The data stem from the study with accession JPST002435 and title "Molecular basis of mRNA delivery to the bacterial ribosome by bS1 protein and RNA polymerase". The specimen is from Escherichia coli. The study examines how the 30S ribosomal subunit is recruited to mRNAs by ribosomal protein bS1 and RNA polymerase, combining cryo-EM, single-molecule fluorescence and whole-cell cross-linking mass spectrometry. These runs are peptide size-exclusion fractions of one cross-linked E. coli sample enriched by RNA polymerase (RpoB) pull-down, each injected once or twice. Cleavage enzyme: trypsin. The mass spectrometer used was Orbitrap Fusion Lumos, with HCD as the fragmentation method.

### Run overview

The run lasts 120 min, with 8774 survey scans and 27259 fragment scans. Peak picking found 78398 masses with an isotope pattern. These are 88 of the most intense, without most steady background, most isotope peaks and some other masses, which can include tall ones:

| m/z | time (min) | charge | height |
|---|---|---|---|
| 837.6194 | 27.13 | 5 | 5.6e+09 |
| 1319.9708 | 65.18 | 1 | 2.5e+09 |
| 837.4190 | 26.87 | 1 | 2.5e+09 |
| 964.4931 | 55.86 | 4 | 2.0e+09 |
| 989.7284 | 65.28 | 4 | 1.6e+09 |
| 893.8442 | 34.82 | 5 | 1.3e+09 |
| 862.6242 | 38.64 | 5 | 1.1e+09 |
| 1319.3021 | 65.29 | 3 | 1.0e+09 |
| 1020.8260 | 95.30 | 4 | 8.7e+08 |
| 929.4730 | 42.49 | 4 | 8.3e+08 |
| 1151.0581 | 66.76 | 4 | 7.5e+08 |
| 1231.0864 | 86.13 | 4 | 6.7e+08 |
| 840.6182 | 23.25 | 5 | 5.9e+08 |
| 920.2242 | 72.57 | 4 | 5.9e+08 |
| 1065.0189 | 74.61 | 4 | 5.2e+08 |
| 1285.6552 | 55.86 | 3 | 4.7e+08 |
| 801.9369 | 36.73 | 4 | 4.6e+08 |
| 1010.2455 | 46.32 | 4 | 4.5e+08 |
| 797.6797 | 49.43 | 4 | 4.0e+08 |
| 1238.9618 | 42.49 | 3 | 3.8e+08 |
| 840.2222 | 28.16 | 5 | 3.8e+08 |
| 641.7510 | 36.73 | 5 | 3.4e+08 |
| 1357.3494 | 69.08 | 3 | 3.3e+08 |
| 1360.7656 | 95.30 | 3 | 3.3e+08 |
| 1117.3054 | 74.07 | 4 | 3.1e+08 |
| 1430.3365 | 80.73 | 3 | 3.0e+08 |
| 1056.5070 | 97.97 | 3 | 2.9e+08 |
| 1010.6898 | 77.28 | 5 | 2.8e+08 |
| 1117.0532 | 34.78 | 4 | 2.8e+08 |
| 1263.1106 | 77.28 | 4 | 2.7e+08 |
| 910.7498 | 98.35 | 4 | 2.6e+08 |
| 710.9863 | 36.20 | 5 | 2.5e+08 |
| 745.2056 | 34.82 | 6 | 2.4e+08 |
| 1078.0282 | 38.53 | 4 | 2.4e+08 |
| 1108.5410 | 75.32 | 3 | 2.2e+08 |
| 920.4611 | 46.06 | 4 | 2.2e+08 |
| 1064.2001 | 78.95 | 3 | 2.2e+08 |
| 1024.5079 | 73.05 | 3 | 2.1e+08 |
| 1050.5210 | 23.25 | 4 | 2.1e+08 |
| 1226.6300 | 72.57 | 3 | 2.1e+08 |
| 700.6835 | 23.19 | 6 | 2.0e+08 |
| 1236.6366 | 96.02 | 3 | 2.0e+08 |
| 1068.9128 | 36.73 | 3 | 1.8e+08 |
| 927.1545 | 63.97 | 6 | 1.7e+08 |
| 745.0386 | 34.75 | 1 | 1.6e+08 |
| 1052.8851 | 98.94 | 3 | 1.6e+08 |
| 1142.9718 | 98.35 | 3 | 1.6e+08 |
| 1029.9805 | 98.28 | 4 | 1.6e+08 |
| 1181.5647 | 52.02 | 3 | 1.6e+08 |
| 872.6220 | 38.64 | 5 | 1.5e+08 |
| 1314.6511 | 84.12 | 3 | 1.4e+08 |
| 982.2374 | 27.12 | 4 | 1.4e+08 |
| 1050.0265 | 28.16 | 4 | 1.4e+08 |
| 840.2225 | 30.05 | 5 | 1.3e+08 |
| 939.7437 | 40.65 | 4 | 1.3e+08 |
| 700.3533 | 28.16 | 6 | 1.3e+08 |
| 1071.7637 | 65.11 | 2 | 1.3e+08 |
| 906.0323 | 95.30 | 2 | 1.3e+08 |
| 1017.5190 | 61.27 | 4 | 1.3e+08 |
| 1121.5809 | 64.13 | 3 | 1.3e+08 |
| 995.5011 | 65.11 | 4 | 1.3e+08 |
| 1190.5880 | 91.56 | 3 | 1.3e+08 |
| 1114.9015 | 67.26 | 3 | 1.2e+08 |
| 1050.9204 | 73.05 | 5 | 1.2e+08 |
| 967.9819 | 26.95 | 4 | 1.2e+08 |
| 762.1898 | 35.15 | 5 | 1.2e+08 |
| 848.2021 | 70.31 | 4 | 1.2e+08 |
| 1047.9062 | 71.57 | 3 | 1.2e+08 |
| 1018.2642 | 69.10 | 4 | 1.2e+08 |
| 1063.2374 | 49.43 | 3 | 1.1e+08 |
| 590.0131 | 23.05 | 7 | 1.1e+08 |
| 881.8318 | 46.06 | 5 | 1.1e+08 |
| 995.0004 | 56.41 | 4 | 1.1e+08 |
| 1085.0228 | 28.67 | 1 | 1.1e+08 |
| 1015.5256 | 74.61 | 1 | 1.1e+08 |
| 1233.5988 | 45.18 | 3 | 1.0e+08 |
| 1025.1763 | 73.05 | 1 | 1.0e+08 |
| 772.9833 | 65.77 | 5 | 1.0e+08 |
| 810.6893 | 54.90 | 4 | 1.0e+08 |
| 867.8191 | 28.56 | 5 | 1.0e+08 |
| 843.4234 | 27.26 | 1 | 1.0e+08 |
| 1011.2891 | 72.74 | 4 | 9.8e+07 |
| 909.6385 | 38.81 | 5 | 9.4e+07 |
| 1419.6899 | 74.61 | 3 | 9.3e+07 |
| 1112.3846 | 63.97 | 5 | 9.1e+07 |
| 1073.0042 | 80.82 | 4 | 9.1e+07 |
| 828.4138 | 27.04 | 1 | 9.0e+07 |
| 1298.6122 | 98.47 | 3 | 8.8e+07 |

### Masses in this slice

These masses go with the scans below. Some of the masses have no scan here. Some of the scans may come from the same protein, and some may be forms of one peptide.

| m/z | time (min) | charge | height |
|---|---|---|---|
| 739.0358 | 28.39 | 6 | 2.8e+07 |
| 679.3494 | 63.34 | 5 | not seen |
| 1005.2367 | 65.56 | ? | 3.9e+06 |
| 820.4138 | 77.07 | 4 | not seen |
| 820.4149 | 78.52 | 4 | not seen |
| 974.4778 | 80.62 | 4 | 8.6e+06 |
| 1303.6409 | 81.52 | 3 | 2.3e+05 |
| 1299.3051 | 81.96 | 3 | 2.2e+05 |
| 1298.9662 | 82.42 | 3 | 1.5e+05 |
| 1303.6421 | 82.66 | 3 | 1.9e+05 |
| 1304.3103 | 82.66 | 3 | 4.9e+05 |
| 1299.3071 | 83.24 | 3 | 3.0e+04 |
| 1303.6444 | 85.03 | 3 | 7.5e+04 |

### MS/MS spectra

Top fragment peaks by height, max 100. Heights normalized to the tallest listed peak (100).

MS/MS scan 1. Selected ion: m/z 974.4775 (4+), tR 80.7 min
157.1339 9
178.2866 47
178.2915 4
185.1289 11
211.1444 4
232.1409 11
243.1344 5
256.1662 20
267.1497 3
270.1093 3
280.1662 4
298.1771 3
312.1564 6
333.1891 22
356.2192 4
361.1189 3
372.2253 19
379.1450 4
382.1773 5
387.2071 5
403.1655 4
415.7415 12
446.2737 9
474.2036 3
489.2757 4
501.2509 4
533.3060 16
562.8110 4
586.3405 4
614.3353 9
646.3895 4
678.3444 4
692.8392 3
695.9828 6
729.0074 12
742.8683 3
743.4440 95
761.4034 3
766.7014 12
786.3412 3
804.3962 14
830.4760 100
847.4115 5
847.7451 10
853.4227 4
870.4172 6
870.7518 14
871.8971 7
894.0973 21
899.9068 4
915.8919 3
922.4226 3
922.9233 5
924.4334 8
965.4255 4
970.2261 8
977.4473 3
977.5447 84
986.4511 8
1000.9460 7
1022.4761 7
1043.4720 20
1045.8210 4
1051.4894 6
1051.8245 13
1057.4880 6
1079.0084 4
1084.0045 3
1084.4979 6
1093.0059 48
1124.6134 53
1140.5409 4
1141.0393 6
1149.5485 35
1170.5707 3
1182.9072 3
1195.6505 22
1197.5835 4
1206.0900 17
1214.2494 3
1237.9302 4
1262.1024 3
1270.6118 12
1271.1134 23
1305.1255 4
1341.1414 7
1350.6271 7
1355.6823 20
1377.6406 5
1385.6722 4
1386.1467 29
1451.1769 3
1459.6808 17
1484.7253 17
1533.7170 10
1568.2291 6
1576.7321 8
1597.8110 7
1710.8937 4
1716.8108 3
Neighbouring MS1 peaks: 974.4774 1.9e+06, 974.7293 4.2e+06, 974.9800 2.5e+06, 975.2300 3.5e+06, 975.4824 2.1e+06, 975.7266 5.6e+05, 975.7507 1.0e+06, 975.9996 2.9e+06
Explained peaks: 232.1409 is y2+ | 333.1891 is y3+ | 446.2737 is y4+ | 533.3060 is y5+ | 646.3895 is y6+ | 743.4440 is y7+ | 372.2253 is y7++ | 830.4760 is y8+ | 415.7415 is y8++ | 977.5447 is y9+ | 489.2757 is y9++ | 1124.6134 is y10+ | 562.8110 is y10++ | 1195.6505 is y11+ | 1355.6823 is y12+ | 678.3444 is y12++ | 1484.7253 is y13+ | 742.8683 is y13++ | 1597.8110 is y14+ | 1710.8937 is y15+ | 185.1289 is b2+ | 256.1662 is b3+ | 387.2071 is b4+ | 501.2509 is b6+ | 614.3353 is b7+ | 761.4034 is b8+ | 692.8392 is b15++ | 871.8971 is b18++ | 922.4226 is b19++ | 986.4511 is b20++ | 1043.4720 is b21++ | 1093.0059 is b22++ | 1149.5485 is b23++ | 1206.0900 is b24++ | 1270.6118 is b25++ | 1350.6271 is b26++ | 1386.1467 is b27++ | 1459.6808 is b28++ | 1576.7321 is b30++ | 977.4473 is b20-H2O++ | 1084.0045 is b22-H2O++ | 1084.4979 is b22-NH3++ | 1140.5409 is b23-H2O++ | 1141.0393 is b23-NH3++ | 1197.5835 is b24-NH3++ | 1262.1024 is b25-NH3++ | 1377.6406 is b27-NH3++ | 1451.1769 is b28-NH3++ | 1568.2291 is b30-NH3++ | 1716.8108 is b33-NH3++ | 157.1339 is a2+ | 586.3405 is a7+ | 970.2261 is precursor-NH3++++ | 211.1444 is internal PL | 243.1344 is internal LE | 280.1662 is internal SPL-H2O | 298.1771 is internal SPL | 356.2192 is internal LLE | 361.1189 is internal EC[+57.0215]A | 379.1450 is internal C[+57.0215]AF | 382.1773 is internal FFS | 403.1655 is internal LEC[+57.0215] | 474.2036 is internal LEC[+57.0215]A | 922.9233 is b19++ M+1 | 1271.1134 is b25++ M+1
Rank 1: ALAMGGIFGGEHSGVNDETQNVLLEC[+57.0215]AFFSPLSITGR
Estimated probability: 99%

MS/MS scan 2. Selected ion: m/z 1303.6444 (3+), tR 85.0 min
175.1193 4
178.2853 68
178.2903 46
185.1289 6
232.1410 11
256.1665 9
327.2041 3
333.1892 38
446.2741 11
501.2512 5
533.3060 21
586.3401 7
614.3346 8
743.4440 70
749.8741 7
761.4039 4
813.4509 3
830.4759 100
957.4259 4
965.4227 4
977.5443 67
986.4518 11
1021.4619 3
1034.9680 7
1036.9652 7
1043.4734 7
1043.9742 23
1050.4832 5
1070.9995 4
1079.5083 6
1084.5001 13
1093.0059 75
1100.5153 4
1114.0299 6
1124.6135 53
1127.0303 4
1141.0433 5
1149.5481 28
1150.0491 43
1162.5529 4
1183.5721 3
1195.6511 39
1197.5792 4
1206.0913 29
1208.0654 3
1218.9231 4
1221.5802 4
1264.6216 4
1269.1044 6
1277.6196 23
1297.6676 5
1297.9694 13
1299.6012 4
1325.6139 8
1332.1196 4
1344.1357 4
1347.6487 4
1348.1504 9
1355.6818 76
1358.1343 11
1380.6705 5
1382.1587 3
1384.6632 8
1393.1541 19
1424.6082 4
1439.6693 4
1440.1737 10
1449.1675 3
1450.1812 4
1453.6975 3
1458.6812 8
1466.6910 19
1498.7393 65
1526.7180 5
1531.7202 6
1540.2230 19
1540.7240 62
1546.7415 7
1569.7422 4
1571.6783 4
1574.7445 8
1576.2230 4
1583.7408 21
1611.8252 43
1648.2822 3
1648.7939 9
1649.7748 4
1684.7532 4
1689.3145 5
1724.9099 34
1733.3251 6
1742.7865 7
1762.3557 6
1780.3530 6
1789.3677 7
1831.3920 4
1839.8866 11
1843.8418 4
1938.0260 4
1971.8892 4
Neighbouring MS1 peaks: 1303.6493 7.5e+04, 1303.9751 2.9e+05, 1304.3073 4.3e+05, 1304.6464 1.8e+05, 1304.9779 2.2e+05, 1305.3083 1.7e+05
Relative to scan 1, this peptide measures about 14.03 Da heavier. Shared peaks include that scan's y4+, y5+, y7+, y8+, y9+, y10+, y11+ and y12+. Moved by the same mass, divided by the ion's charge: scan 1's b25++ to 1277.6196, b27++ to 1393.1541, b28++ to 1466.6910, b30++ to 1583.7408, y13++ to 749.8741.
Explained peaks: 175.1193 is y1+ | 232.1410 is y2+ | 333.1892 is y3+ | 446.2741 is y4+ | 533.3060 is y5+ | 743.4440 is y7+ | 830.4759 is y8+ | 977.5443 is y9+ | 1124.6135 is y10+ | 1195.6511 is y11+ | 1355.6818 is y12+ | 749.8741 is y13++ | 1611.8252 is y14+ | 1724.9099 is y15+ | 1938.0260 is y17+ | 1648.2822 is y30++ | 185.1289 is b2+ | 256.1665 is b3+ | 501.2512 is b6+ | 614.3346 is b7+ | 761.4039 is b8+ | 1384.6632 is b15+ | 1742.7865 is b18+ | 1843.8418 is b19+ | 1971.8892 is b20+ | 986.4518 is b20++ | 1043.4734 is b21++ | 1093.0059 is b22++ | 1149.5481 is b23++ | 1206.0913 is b24++ | 1277.6196 is b25++ | 1393.1541 is b27++ | 1466.6910 is b28++ | 1540.2230 is b29++ | 1583.7408 is b30++ | 813.4509 is y8-NH3+ | 1034.9680 is b21-NH3++ | 1084.5001 is b22-NH3++ | 1141.0433 is b23-NH3++ | 1197.5792 is b24-NH3++ | 1269.1044 is b25-NH3++ | 1531.7202 is b29-NH3++ | 1780.3530 is b34-NH3++ | 586.3401 is a7+ | 1297.9694 is precursor-NH3+++ | 327.2041 is internal NVL | 1150.0491 is b23++ M+1 | 1540.7240 is b29++ M+1 | 1648.7939 is y30++ M+1
Rank 1: ALAMGGIFGGEHSGVNDETQNVLLE[+14.0157]C[+57.0215]AFFSPLSITGR
Estimated probability: 90%

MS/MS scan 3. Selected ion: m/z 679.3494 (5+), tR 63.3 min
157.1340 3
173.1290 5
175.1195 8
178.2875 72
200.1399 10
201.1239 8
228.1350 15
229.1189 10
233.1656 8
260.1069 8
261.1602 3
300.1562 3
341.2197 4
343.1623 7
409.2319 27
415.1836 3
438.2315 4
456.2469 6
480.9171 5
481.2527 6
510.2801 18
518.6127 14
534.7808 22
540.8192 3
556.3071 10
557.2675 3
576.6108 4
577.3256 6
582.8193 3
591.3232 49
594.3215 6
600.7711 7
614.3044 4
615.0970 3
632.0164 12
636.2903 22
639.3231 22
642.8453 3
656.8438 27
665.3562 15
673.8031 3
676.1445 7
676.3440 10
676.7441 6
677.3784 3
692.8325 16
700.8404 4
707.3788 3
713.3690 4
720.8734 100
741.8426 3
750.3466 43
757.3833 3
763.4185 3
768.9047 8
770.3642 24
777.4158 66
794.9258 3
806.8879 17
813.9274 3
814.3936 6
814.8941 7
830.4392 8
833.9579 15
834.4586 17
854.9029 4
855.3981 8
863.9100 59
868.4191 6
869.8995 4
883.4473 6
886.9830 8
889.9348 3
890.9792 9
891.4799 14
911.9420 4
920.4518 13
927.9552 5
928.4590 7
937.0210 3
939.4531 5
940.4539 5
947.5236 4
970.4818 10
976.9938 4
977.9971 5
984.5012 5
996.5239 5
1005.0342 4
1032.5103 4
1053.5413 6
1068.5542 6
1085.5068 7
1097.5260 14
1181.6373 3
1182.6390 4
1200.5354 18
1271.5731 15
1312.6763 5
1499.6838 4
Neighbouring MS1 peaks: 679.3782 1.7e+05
Explained peaks: 175.1195 is y1+ | 409.2319 is y3+ | 510.2801 is y4+ | 639.3231 is y5+ | 770.3642 is y6+ | 883.4473 is y7+ | 970.4818 is y8+ | 1085.5068 is y9+ | 1200.5354 is y10+ | 600.7711 is y10++ | 1271.5731 is y11+ | 636.2903 is y11++ | 692.8325 is y12++ | 1499.6838 is y13+ | 750.3466 is y13++ | 806.8879 is y14++ | 863.9100 is y15++ | 920.4518 is y16++ | 976.9938 is y17++ | 1068.5542 is b10+ | 534.7808 is b10++ | 1181.6373 is b11+ | 591.3232 is b11++ | 1312.6763 is b12+ | 656.8438 is b12++ | 438.2315 is b12+++ | 720.8734 is b13++ | 480.9171 is b13+++ | 777.4158 is b14++ | 518.6127 is b14+++ | 833.9579 is b15++ | 556.3071 is b15+++ | 890.9792 is b16++ | 594.3215 is b16+++ | 947.5236 is b17++ | 632.0164 is b17+++ | 1005.0342 is b18++ | 854.9029 is y15-H2O++ | 855.3981 is y15-NH3++ | 911.9420 is y16-NH3++ | 1032.5103 is y18-NH3++ | 768.9047 is b14-NH3++ | 996.5239 is b18-NH3++ | 173.1290 is internal SL-CO | 200.1399 is internal LN-CO | 201.1239 is internal SL | 228.1350 is internal LN | 229.1189 is internal LD | 260.1069 is internal MQ | 300.1562 is internal DLA | 341.2197 is internal LLN | 343.1623 is internal NLD | 415.1836 is internal DLAD | 456.2469 is internal LNLD | 481.2527 is b13+++ M+1 | 834.4586 is b15++ M+1 | 891.4799 is b16++ M+1 | 1182.6390 is b11+ M+1
Rank 1: KSLIAGHMTEIMQLLNLDLADDSLMETPHR
Estimated probability: 99%

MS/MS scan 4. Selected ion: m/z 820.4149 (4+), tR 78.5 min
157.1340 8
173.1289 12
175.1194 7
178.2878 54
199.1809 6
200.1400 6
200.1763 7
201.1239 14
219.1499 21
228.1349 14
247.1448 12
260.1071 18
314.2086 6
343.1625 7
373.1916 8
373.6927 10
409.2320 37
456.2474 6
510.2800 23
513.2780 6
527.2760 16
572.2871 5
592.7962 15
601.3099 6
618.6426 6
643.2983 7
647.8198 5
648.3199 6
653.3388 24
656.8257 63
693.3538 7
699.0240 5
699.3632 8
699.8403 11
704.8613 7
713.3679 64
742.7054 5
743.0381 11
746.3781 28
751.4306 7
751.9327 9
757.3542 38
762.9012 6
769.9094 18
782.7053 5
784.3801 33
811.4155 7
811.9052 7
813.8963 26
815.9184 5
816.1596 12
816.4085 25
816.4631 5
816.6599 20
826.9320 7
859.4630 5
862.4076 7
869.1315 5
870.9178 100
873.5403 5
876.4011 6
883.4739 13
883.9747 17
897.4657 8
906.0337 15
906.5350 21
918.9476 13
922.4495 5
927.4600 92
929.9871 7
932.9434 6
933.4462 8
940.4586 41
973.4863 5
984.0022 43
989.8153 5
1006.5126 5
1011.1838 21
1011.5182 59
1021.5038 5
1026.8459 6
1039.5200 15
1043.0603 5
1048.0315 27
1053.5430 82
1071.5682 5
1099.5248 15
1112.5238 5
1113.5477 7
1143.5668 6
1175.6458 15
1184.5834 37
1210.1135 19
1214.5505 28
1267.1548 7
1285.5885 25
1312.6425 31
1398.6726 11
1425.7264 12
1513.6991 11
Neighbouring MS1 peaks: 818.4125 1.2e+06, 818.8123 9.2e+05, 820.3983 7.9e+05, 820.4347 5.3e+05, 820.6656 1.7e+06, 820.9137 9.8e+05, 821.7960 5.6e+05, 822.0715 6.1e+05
Relative to scan 3, the neutral mass is about 114.08 Da lighter. Recurring here: scan 3's y1+, y3+ and y4+.
Explained peaks: 175.1194 is y1+ | 409.2320 is y3+ | 510.2800 is y4+ | 653.3388 is y5+ | 784.3801 is y6+ | 897.4657 is y7+ | 1099.5248 is y9+ | 1214.5505 is y10+ | 1285.5885 is y11+ | 643.2983 is y11++ | 1398.6726 is y12+ | 699.8403 is y12++ | 1513.6991 is y13+ | 757.3542 is y13++ | 813.8963 is y14++ | 870.9178 is y15++ | 927.4600 is y16++ | 618.6426 is y16+++ | 984.0022 is y17++ | 1048.0315 is y18++ | 699.0240 is y18+++ | 1113.5477 is y19++ | 742.7054 is y19+++ | 1026.8459 is y27+++ | 201.1239 is b2+ | 314.2086 is b3+ | 811.4155 is b8+ | 940.4586 is b9+ | 1053.5430 is b10+ | 527.2760 is b10++ | 1184.5834 is b11+ | 592.7962 is b11++ | 1312.6425 is b12+ | 656.8257 is b12++ | 1425.7264 is b13+ | 713.3679 is b13++ | 769.9094 is b14++ | 826.9320 is b15++ | 883.4739 is b16++ | 862.4076 is y15-NH3++ | 918.9476 is y16-NH3++ | 1039.5200 is y18-NH3++ | 922.4495 is b9-H2O+ | 647.8198 is b12-H2O++ | 704.8613 is b13-NH3++ | 173.1289 is a2+ | 815.9184 is precursor-H2O++++ | 816.1596 is precursor-NH3++++ | 200.1400 is internal LN-CO | 228.1349 is internal LN | 260.1071 is internal MQ | 343.1625 is internal NLD | 373.1916 is internal IMQ | 456.2474 is internal LNLD | 648.3199 is b12-H2O++ M+1 | 699.3632 is y18+++ M+1 | 743.0381 is y19+++ M+1 | 816.4085 is precursor-NH3++++ M+1 | 816.6599 is precursor-NH3++++ M+2 | 883.9747 is b16++ M+1
Rank 1: SLIAGHMTEIMQLLNLDLADDSLME[+14.0157]TPHR
Estimated probability: 90%

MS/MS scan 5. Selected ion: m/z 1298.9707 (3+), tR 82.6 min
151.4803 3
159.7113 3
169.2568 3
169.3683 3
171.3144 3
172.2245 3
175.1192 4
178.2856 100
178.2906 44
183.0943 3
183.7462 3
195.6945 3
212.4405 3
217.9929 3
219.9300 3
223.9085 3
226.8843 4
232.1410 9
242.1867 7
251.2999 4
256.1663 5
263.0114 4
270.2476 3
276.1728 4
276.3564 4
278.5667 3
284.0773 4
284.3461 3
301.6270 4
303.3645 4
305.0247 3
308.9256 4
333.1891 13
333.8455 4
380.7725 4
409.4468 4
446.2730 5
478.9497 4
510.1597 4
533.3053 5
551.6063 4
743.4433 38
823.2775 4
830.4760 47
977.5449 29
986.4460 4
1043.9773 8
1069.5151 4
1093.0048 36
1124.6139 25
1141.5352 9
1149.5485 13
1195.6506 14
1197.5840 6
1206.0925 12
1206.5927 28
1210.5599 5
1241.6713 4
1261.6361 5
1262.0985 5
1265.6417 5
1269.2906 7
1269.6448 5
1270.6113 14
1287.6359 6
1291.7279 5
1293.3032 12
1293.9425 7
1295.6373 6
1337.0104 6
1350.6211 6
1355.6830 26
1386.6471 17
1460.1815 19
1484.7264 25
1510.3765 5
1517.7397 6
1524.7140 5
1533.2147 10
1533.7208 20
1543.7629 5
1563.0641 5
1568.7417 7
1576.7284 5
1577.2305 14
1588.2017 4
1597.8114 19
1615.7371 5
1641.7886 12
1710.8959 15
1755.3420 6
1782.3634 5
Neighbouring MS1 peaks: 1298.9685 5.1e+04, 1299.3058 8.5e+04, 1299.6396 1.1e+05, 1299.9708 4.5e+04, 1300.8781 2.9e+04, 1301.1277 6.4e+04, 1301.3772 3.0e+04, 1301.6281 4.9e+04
The same neutral mass as scan 1, at another charge, but 2 min later. Shared peaks include scan 1's y8+, y9+, y10+, y11+, y12+, y13+, y14+ and y15+.
Explained peaks: 175.1192 is y1+ | 232.1410 is y2+ | 333.1891 is y3+ | 446.2730 is y4+ | 533.3053 is y5+ | 743.4433 is y7+ | 830.4760 is y8+ | 977.5449 is y9+ | 1124.6139 is y10+ | 1195.6506 is y11+ | 1355.6830 is y12+ | 1484.7264 is y13+ | 1597.8114 is y14+ | 1710.8959 is y15+ | 256.1663 is b3+ | 986.4460 is b20++ | 1093.0048 is b22++ | 1149.5485 is b23++ | 1206.0925 is b24++ | 1270.6113 is b25++ | 1350.6211 is b26++ | 1533.2147 is b29++ | 1576.7284 is b30++ | 1210.5599 is b13-H2O+ | 1197.5840 is b24-NH3++ | 1262.0985 is b25-NH3++ | 1524.7140 is b29-NH3++ | 1293.3032 is precursor-NH3+++ | 1206.5927 is b24++ M+1 | 1533.7208 is b29++ M+1 | 1577.2305 is b30++ M+1
Rank 1: ALAMGGIFGGEHSGVNDETQNVLLEC[+57.0215]AFFSPLSITGR
Estimated probability: 90%

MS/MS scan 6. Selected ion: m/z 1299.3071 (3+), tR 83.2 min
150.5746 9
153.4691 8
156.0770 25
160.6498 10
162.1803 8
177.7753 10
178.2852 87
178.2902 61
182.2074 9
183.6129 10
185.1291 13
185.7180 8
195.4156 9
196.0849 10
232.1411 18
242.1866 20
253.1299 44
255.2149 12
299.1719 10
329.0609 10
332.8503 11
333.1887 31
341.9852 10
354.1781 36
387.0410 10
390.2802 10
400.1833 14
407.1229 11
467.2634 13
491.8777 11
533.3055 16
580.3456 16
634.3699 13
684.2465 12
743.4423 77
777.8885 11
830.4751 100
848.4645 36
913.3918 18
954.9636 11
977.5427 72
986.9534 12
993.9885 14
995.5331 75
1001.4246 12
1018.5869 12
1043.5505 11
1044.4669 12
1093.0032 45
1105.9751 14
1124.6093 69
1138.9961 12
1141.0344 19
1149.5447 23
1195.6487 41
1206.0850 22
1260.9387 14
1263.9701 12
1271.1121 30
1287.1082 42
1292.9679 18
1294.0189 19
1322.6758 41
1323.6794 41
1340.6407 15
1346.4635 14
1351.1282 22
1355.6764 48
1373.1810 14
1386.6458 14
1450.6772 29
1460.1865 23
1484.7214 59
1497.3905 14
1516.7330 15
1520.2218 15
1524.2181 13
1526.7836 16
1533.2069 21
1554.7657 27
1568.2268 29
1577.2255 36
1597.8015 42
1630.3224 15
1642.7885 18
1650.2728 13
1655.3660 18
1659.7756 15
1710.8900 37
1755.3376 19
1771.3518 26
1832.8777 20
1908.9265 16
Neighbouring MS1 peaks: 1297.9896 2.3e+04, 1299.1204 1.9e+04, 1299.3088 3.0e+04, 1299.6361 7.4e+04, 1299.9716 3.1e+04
Explained peaks: 232.1411 is y2+ | 333.1887 is y3+ | 533.3055 is y5+ | 743.4423 is y7+ | 830.4751 is y8+ | 977.5427 is y9+ | 1124.6093 is y10+ | 1195.6487 is y11+ | 1355.6764 is y12+ | 1484.7214 is y13+ | 1597.8015 is y14+ | 1710.8900 is y15+ | 185.1291 is b2+ | 1093.0032 is b22++ | 1149.5447 is b23++ | 1206.0850 is b24++ | 1533.2069 is b29++ | 1141.0344 is b23-NH3++ | 1450.6772 is b28-H2O++ | 1524.2181 is b29-H2O++ | 1568.2268 is b30-NH3++ | 1292.9679 is precursor-H2O+++
Rank 1: ALAMGGIFGGEHSGVNDETQNVLLEC[+57.0215]AFFSPLSITGR picked at isotope +1
Estimated probability: 85%

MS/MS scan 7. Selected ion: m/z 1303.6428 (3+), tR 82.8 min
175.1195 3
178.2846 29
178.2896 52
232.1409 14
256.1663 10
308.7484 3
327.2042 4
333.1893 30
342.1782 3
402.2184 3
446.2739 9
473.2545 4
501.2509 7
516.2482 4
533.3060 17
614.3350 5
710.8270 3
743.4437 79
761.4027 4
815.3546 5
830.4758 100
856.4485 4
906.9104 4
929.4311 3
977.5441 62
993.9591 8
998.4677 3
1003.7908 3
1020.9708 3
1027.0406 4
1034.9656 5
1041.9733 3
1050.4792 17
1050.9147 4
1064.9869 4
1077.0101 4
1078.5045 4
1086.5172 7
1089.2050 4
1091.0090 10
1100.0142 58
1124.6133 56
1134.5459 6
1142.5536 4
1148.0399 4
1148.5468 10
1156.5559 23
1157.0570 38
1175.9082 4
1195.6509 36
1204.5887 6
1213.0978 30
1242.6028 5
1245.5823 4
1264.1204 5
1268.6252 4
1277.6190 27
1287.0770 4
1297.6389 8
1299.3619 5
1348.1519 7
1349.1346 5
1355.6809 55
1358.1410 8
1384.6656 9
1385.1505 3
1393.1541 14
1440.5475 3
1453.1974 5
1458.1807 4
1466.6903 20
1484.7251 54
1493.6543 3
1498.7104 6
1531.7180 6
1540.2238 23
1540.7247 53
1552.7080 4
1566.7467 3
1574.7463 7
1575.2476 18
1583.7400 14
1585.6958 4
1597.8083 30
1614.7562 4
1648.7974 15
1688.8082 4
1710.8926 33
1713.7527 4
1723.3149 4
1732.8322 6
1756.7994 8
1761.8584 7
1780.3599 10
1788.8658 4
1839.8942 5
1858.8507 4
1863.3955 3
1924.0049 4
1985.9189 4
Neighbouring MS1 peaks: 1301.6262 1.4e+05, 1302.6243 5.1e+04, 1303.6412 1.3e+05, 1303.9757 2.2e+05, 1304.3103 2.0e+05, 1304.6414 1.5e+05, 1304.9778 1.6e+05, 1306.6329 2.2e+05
Explained peaks: no assignments
Rank 1: no peptide assigned

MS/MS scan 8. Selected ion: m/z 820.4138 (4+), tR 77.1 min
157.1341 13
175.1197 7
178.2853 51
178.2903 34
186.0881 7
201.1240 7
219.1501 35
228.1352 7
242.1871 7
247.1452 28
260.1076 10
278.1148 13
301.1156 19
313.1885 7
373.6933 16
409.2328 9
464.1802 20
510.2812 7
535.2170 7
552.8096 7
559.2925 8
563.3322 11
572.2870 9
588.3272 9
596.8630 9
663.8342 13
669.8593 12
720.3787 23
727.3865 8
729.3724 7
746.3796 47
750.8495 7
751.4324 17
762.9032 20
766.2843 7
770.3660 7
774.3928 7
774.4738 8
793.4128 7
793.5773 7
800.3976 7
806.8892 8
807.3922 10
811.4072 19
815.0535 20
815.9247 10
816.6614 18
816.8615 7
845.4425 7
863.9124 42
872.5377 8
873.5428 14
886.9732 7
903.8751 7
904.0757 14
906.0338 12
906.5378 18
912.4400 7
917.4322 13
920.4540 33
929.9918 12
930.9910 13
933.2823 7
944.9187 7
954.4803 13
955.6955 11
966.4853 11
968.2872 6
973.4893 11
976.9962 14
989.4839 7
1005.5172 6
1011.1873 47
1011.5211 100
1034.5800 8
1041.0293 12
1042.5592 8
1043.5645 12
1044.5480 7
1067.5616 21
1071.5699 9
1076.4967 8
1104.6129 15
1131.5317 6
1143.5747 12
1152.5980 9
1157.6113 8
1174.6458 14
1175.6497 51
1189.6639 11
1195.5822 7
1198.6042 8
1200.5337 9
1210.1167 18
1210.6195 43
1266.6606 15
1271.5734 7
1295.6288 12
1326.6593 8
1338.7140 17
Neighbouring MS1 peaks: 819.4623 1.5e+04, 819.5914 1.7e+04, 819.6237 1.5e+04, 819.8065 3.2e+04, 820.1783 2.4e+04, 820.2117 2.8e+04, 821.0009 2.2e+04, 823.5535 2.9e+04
The same precursor as scan 4. A modification may sit on another residue here, which would move the fragments between the two sites. Recurring here: scan 4's b2+, y1+, y3+ and y4+.
Explained peaks: 175.1197 is y1+ | 409.2328 is y3+ | 510.2812 is y4+ | 770.3660 is y6+ | 1200.5337 is y10+ | 1271.5734 is y11+ | 806.8892 is y14++ | 863.9124 is y15++ | 920.4540 is y16++ | 976.9962 is y17++ | 1041.0293 is y18++ | 201.1240 is b2+ | 954.4803 is b9+ | 1067.5616 is b10+ | 1198.6042 is b11+ | 1326.6593 is b12+ | 663.8342 is b12++ | 720.3787 is b13++ | 793.4128 is b8-H2O+ | 807.3922 is y14++ M+1
Rank 1: SLIAGHMTE[+14.0157]IMQLLNLDLADDSLMETPHR
Estimated probability: 90%

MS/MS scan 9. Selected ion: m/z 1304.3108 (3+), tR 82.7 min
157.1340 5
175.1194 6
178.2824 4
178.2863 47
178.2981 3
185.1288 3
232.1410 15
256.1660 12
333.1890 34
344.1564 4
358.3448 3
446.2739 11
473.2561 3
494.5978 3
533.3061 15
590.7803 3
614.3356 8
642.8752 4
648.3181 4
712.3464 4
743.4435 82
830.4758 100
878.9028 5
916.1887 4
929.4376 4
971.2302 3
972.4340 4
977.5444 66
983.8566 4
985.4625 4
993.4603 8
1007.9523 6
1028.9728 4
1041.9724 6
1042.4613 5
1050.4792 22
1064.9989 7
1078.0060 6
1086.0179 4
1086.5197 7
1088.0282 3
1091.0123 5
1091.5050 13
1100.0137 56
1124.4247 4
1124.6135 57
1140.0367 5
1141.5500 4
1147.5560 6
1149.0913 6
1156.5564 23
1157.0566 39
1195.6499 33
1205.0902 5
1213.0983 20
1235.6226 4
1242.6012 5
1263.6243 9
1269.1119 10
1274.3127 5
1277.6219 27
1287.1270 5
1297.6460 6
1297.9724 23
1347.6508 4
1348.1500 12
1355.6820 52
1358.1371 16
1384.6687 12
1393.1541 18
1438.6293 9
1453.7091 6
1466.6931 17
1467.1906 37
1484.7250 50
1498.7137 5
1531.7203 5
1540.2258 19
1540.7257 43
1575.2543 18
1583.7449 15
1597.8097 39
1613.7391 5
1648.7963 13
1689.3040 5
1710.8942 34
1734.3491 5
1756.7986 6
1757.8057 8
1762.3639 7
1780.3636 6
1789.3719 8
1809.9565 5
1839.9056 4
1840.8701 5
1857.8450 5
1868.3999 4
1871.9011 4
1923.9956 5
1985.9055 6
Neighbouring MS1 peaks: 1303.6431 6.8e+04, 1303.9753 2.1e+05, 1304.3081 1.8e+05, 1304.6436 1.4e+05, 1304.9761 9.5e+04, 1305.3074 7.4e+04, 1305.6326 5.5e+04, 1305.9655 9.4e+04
Compared with scan 5, the neutral mass is about 16.02 Da heavier. The peaks in common include scan 5's y8+, y9+, y10+, y11+, y12+, y13+, y14+ and y15+.
Explained peaks: 175.1194 is y1+ | 232.1410 is y2+ | 333.1890 is y3+ | 446.2739 is y4+ | 533.3061 is y5+ | 743.4435 is y7+ | 830.4758 is y8+ | 977.5444 is y9+ | 1124.6135 is y10+ | 1195.6499 is y11+ | 1355.6820 is y12+ | 1484.7250 is y13+ | 1597.8097 is y14+ | 1710.8942 is y15+ | 1809.9565 is y16+ | 1923.9956 is y17+ | 185.1288 is b2+ | 256.1660 is b3+ | 1689.3040 is y31-NH3++ | 1042.4613 is b21-H2O++ | 1205.0902 is b24-H2O++ | 157.1340 is a2+ | 344.1564 is internal TQN
Rank 1: ALAM[+15.9949]GGIFGGEHSGVNDETQNVLLEC[+57.0215]AFFSPLSITGR
Estimated probability: 80%
Other contenders: ALAMGGIFGGEH[+15.9949]SGVNDETQNVLLEC[+57.0215]AFFSPLSITGR, probability 5%
Localization is not certain.

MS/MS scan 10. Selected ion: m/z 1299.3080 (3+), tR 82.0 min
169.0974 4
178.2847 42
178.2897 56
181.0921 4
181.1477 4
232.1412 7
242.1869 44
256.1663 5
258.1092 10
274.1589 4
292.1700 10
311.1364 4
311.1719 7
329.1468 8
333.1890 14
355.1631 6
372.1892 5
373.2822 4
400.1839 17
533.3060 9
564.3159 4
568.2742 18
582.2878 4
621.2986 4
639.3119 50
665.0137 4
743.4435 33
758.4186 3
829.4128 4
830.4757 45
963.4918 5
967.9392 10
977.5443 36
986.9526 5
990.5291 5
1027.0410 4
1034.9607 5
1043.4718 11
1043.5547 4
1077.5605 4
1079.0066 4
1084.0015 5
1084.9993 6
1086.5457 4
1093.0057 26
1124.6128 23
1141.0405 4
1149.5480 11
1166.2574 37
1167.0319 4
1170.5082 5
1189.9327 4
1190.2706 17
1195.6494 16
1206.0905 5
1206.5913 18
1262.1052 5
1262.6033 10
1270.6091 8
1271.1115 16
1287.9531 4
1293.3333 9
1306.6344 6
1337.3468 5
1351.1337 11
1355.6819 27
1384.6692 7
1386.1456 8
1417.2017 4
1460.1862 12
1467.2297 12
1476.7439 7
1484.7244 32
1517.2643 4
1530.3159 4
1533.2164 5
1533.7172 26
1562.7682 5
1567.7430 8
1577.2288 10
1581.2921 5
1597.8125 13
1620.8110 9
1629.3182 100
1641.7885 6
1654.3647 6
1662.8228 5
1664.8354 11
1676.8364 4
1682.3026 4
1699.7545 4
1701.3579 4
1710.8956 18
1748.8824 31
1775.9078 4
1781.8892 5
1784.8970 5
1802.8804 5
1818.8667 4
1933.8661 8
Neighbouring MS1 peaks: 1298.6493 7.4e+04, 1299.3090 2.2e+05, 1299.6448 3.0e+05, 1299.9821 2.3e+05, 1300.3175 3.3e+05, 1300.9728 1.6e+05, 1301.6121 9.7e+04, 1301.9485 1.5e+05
Explained peaks: 232.1412 is y2+ | 333.1890 is y3+ | 533.3060 is y5+ | 743.4435 is y7+ | 830.4757 is y8+ | 977.5443 is y9+ | 1124.6128 is y10+ | 1195.6494 is y11+ | 1355.6819 is y12+ | 1484.7244 is y13+ | 1597.8125 is y14+ | 1710.8956 is y15+ | 1567.7430 is y29++ | 256.1663 is b3+ | 1384.6692 is b15+ | 1043.4718 is b21++ | 1093.0057 is b22++ | 1149.5480 is b23++ | 1206.0905 is b24++ | 1270.6091 is b25++ | 1386.1456 is b27++ | 1533.2164 is b29++ | 1034.9607 is b21-NH3++ | 1084.0015 is b22-H2O++ | 1141.0405 is b23-NH3++ | 1262.1052 is b25-NH3++ | 329.1468 is internal VND | 1206.5913 is b24++ M+1 | 1262.6033 is b25-NH3++ M+1 | 1271.1115 is b25++ M+1 | 1533.7172 is b29++ M+1
Rank 1: ALAMGGIFGGEHSGVNDETQNVLLEC[+57.0215]AFFSPLSITGR picked at isotope +1
Estimated probability: 90%

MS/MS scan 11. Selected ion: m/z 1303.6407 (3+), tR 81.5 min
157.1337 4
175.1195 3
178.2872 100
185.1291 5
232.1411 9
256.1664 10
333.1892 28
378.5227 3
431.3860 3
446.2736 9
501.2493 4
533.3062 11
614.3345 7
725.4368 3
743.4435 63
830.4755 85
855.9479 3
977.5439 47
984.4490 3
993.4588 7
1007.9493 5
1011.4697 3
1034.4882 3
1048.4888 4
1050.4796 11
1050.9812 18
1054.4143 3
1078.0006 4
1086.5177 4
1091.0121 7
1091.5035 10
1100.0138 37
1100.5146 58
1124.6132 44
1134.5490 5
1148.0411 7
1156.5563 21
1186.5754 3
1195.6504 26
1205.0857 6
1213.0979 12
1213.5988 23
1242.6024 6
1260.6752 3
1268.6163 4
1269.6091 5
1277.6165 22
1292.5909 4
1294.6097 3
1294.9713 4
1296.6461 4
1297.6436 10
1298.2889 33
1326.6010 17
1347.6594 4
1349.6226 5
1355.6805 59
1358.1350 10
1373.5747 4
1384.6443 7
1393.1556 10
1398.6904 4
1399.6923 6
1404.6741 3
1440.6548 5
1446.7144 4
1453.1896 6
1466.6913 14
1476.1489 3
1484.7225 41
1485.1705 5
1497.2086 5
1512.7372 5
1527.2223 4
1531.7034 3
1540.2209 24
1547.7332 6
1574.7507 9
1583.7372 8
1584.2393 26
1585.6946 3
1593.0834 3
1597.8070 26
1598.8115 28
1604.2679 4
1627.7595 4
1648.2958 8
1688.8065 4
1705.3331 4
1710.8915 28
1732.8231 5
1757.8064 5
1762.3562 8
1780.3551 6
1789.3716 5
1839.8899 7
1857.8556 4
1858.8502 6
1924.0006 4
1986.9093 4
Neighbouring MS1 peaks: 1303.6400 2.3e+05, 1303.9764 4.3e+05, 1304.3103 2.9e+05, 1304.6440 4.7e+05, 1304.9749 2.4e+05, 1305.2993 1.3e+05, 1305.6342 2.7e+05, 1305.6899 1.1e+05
The same precursor as scan 2, but 3 min earlier. A modification may sit on another residue here, which would move the fragments between the two sites. Recurring here: scan 2's y5+, y7+, y8+, y9+, y10+, y11+, y12+ and y30++.
Explained peaks: 175.1195 is y1+ | 232.1411 is y2+ | 333.1892 is y3+ | 446.2736 is y4+ | 533.3062 is y5+ | 743.4435 is y7+ | 830.4755 is y8+ | 977.5439 is y9+ | 1124.6132 is y10+ | 1195.6504 is y11+ | 1355.6805 is y12+ | 1484.7225 is y13+ | 1597.8070 is y14+ | 1710.8915 is y15+ | 855.9479 is y15++ | 1924.0006 is y17+ | 1574.7507 is y29++ | 1648.2958 is y30++ | 185.1291 is b2+ | 256.1664 is b3+ | 501.2493 is b6+ | 614.3345 is b7+ | 1242.6024 is b13+ | 1398.6904 is b15+ | 1512.7372 is b16+ | 1627.7595 is b17+ | 1857.8556 is b19+ | 993.4588 is b20++ | 1050.4796 is b21++ | 1100.0138 is b22++ | 1156.5563 is b23++ | 1213.0979 is b24++ | 1277.6165 is b25++ | 1393.1556 is b27++ | 1466.6913 is b28++ | 1540.2209 is b29++ | 1583.7372 is b30++ | 1688.8065 is b32++ | 725.4368 is y7-H2O+ | 1296.6461 is y23-H2O++ | 984.4490 is b20-H2O++ | 1091.0121 is b22-H2O++ | 1091.5035 is b22-NH3++ | 1148.0411 is b23-NH3++ | 1268.6163 is b25-H2O++ | 1384.6443 is b27-NH3++ | 1531.7034 is b29-NH3++ | 1780.3551 is b34-NH3++ | 157.1337 is a2+ | 1297.6436 is precursor-H2O+++ | 1050.9812 is b21++ M+1 | 1100.5146 is b22++ M+1 | 1213.5988 is b24++ M+1 | 1399.6923 is b15+ M+1 | 1584.2393 is b30++ M+1 | 1598.8115 is y14+ M+1 | 1858.8502 is b19+ M+1
Rank 1: ALAMGGIFGGE[+14.0157]HSGVNDETQNVLLEC[+57.0215]AFFSPLSITGR
Estimated probability: 80%

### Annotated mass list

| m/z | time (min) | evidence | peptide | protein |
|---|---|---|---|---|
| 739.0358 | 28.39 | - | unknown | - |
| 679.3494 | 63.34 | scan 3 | KSLIAGHMTEIMQLLNLDLADDSLMETPHR | folE |
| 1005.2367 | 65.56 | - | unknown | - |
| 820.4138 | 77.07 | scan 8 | SLIAGHMTE[+14.0157]IMQLLNLDLADDSLMETPHR | folE |
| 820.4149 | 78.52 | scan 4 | SLIAGHMTEIMQLLNLDLADDSLME[+14.0157]TPHR | folE |
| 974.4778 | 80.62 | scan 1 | ALAMGGIFGGEHSGVNDETQNVLLEC[+57.0215]AFFSPLSITGR | pheT |
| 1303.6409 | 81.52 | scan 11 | ALAMGGIFGGE[+14.0157]HSGVNDETQNVLLEC[+57.0215]AFFSPLSITGR (uncertain) | pheT, if the peptide is right |
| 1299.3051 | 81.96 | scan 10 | ALAMGGIFGGEHSGVNDETQNVLLEC[+57.0215]AFFSPLSITGR picked at isotope +1 | pheT |
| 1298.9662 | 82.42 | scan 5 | ALAMGGIFGGEHSGVNDETQNVLLEC[+57.0215]AFFSPLSITGR | pheT |
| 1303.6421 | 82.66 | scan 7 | unknown | - |
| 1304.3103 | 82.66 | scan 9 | ALAM[+15.9949]GGIFGGEHSGVNDETQNVLLEC[+57.0215]AFFSPLSITGR (site uncertain) | pheT |
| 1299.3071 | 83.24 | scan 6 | ALAMGGIFGGEHSGVNDETQNVLLEC[+57.0215]AFFSPLSITGR picked at isotope +1 | pheT |
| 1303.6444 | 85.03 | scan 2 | ALAMGGIFGGEHSGVNDETQNVLLE[+14.0157]C[+57.0215]AFFSPLSITGR | pheT |

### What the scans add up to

- Scans 3, 4 and 8: 2 peptides of GTP cyclohydrolase 1 (folE, P0A6T7). These scans cover residues 37-66 of its 222 residues.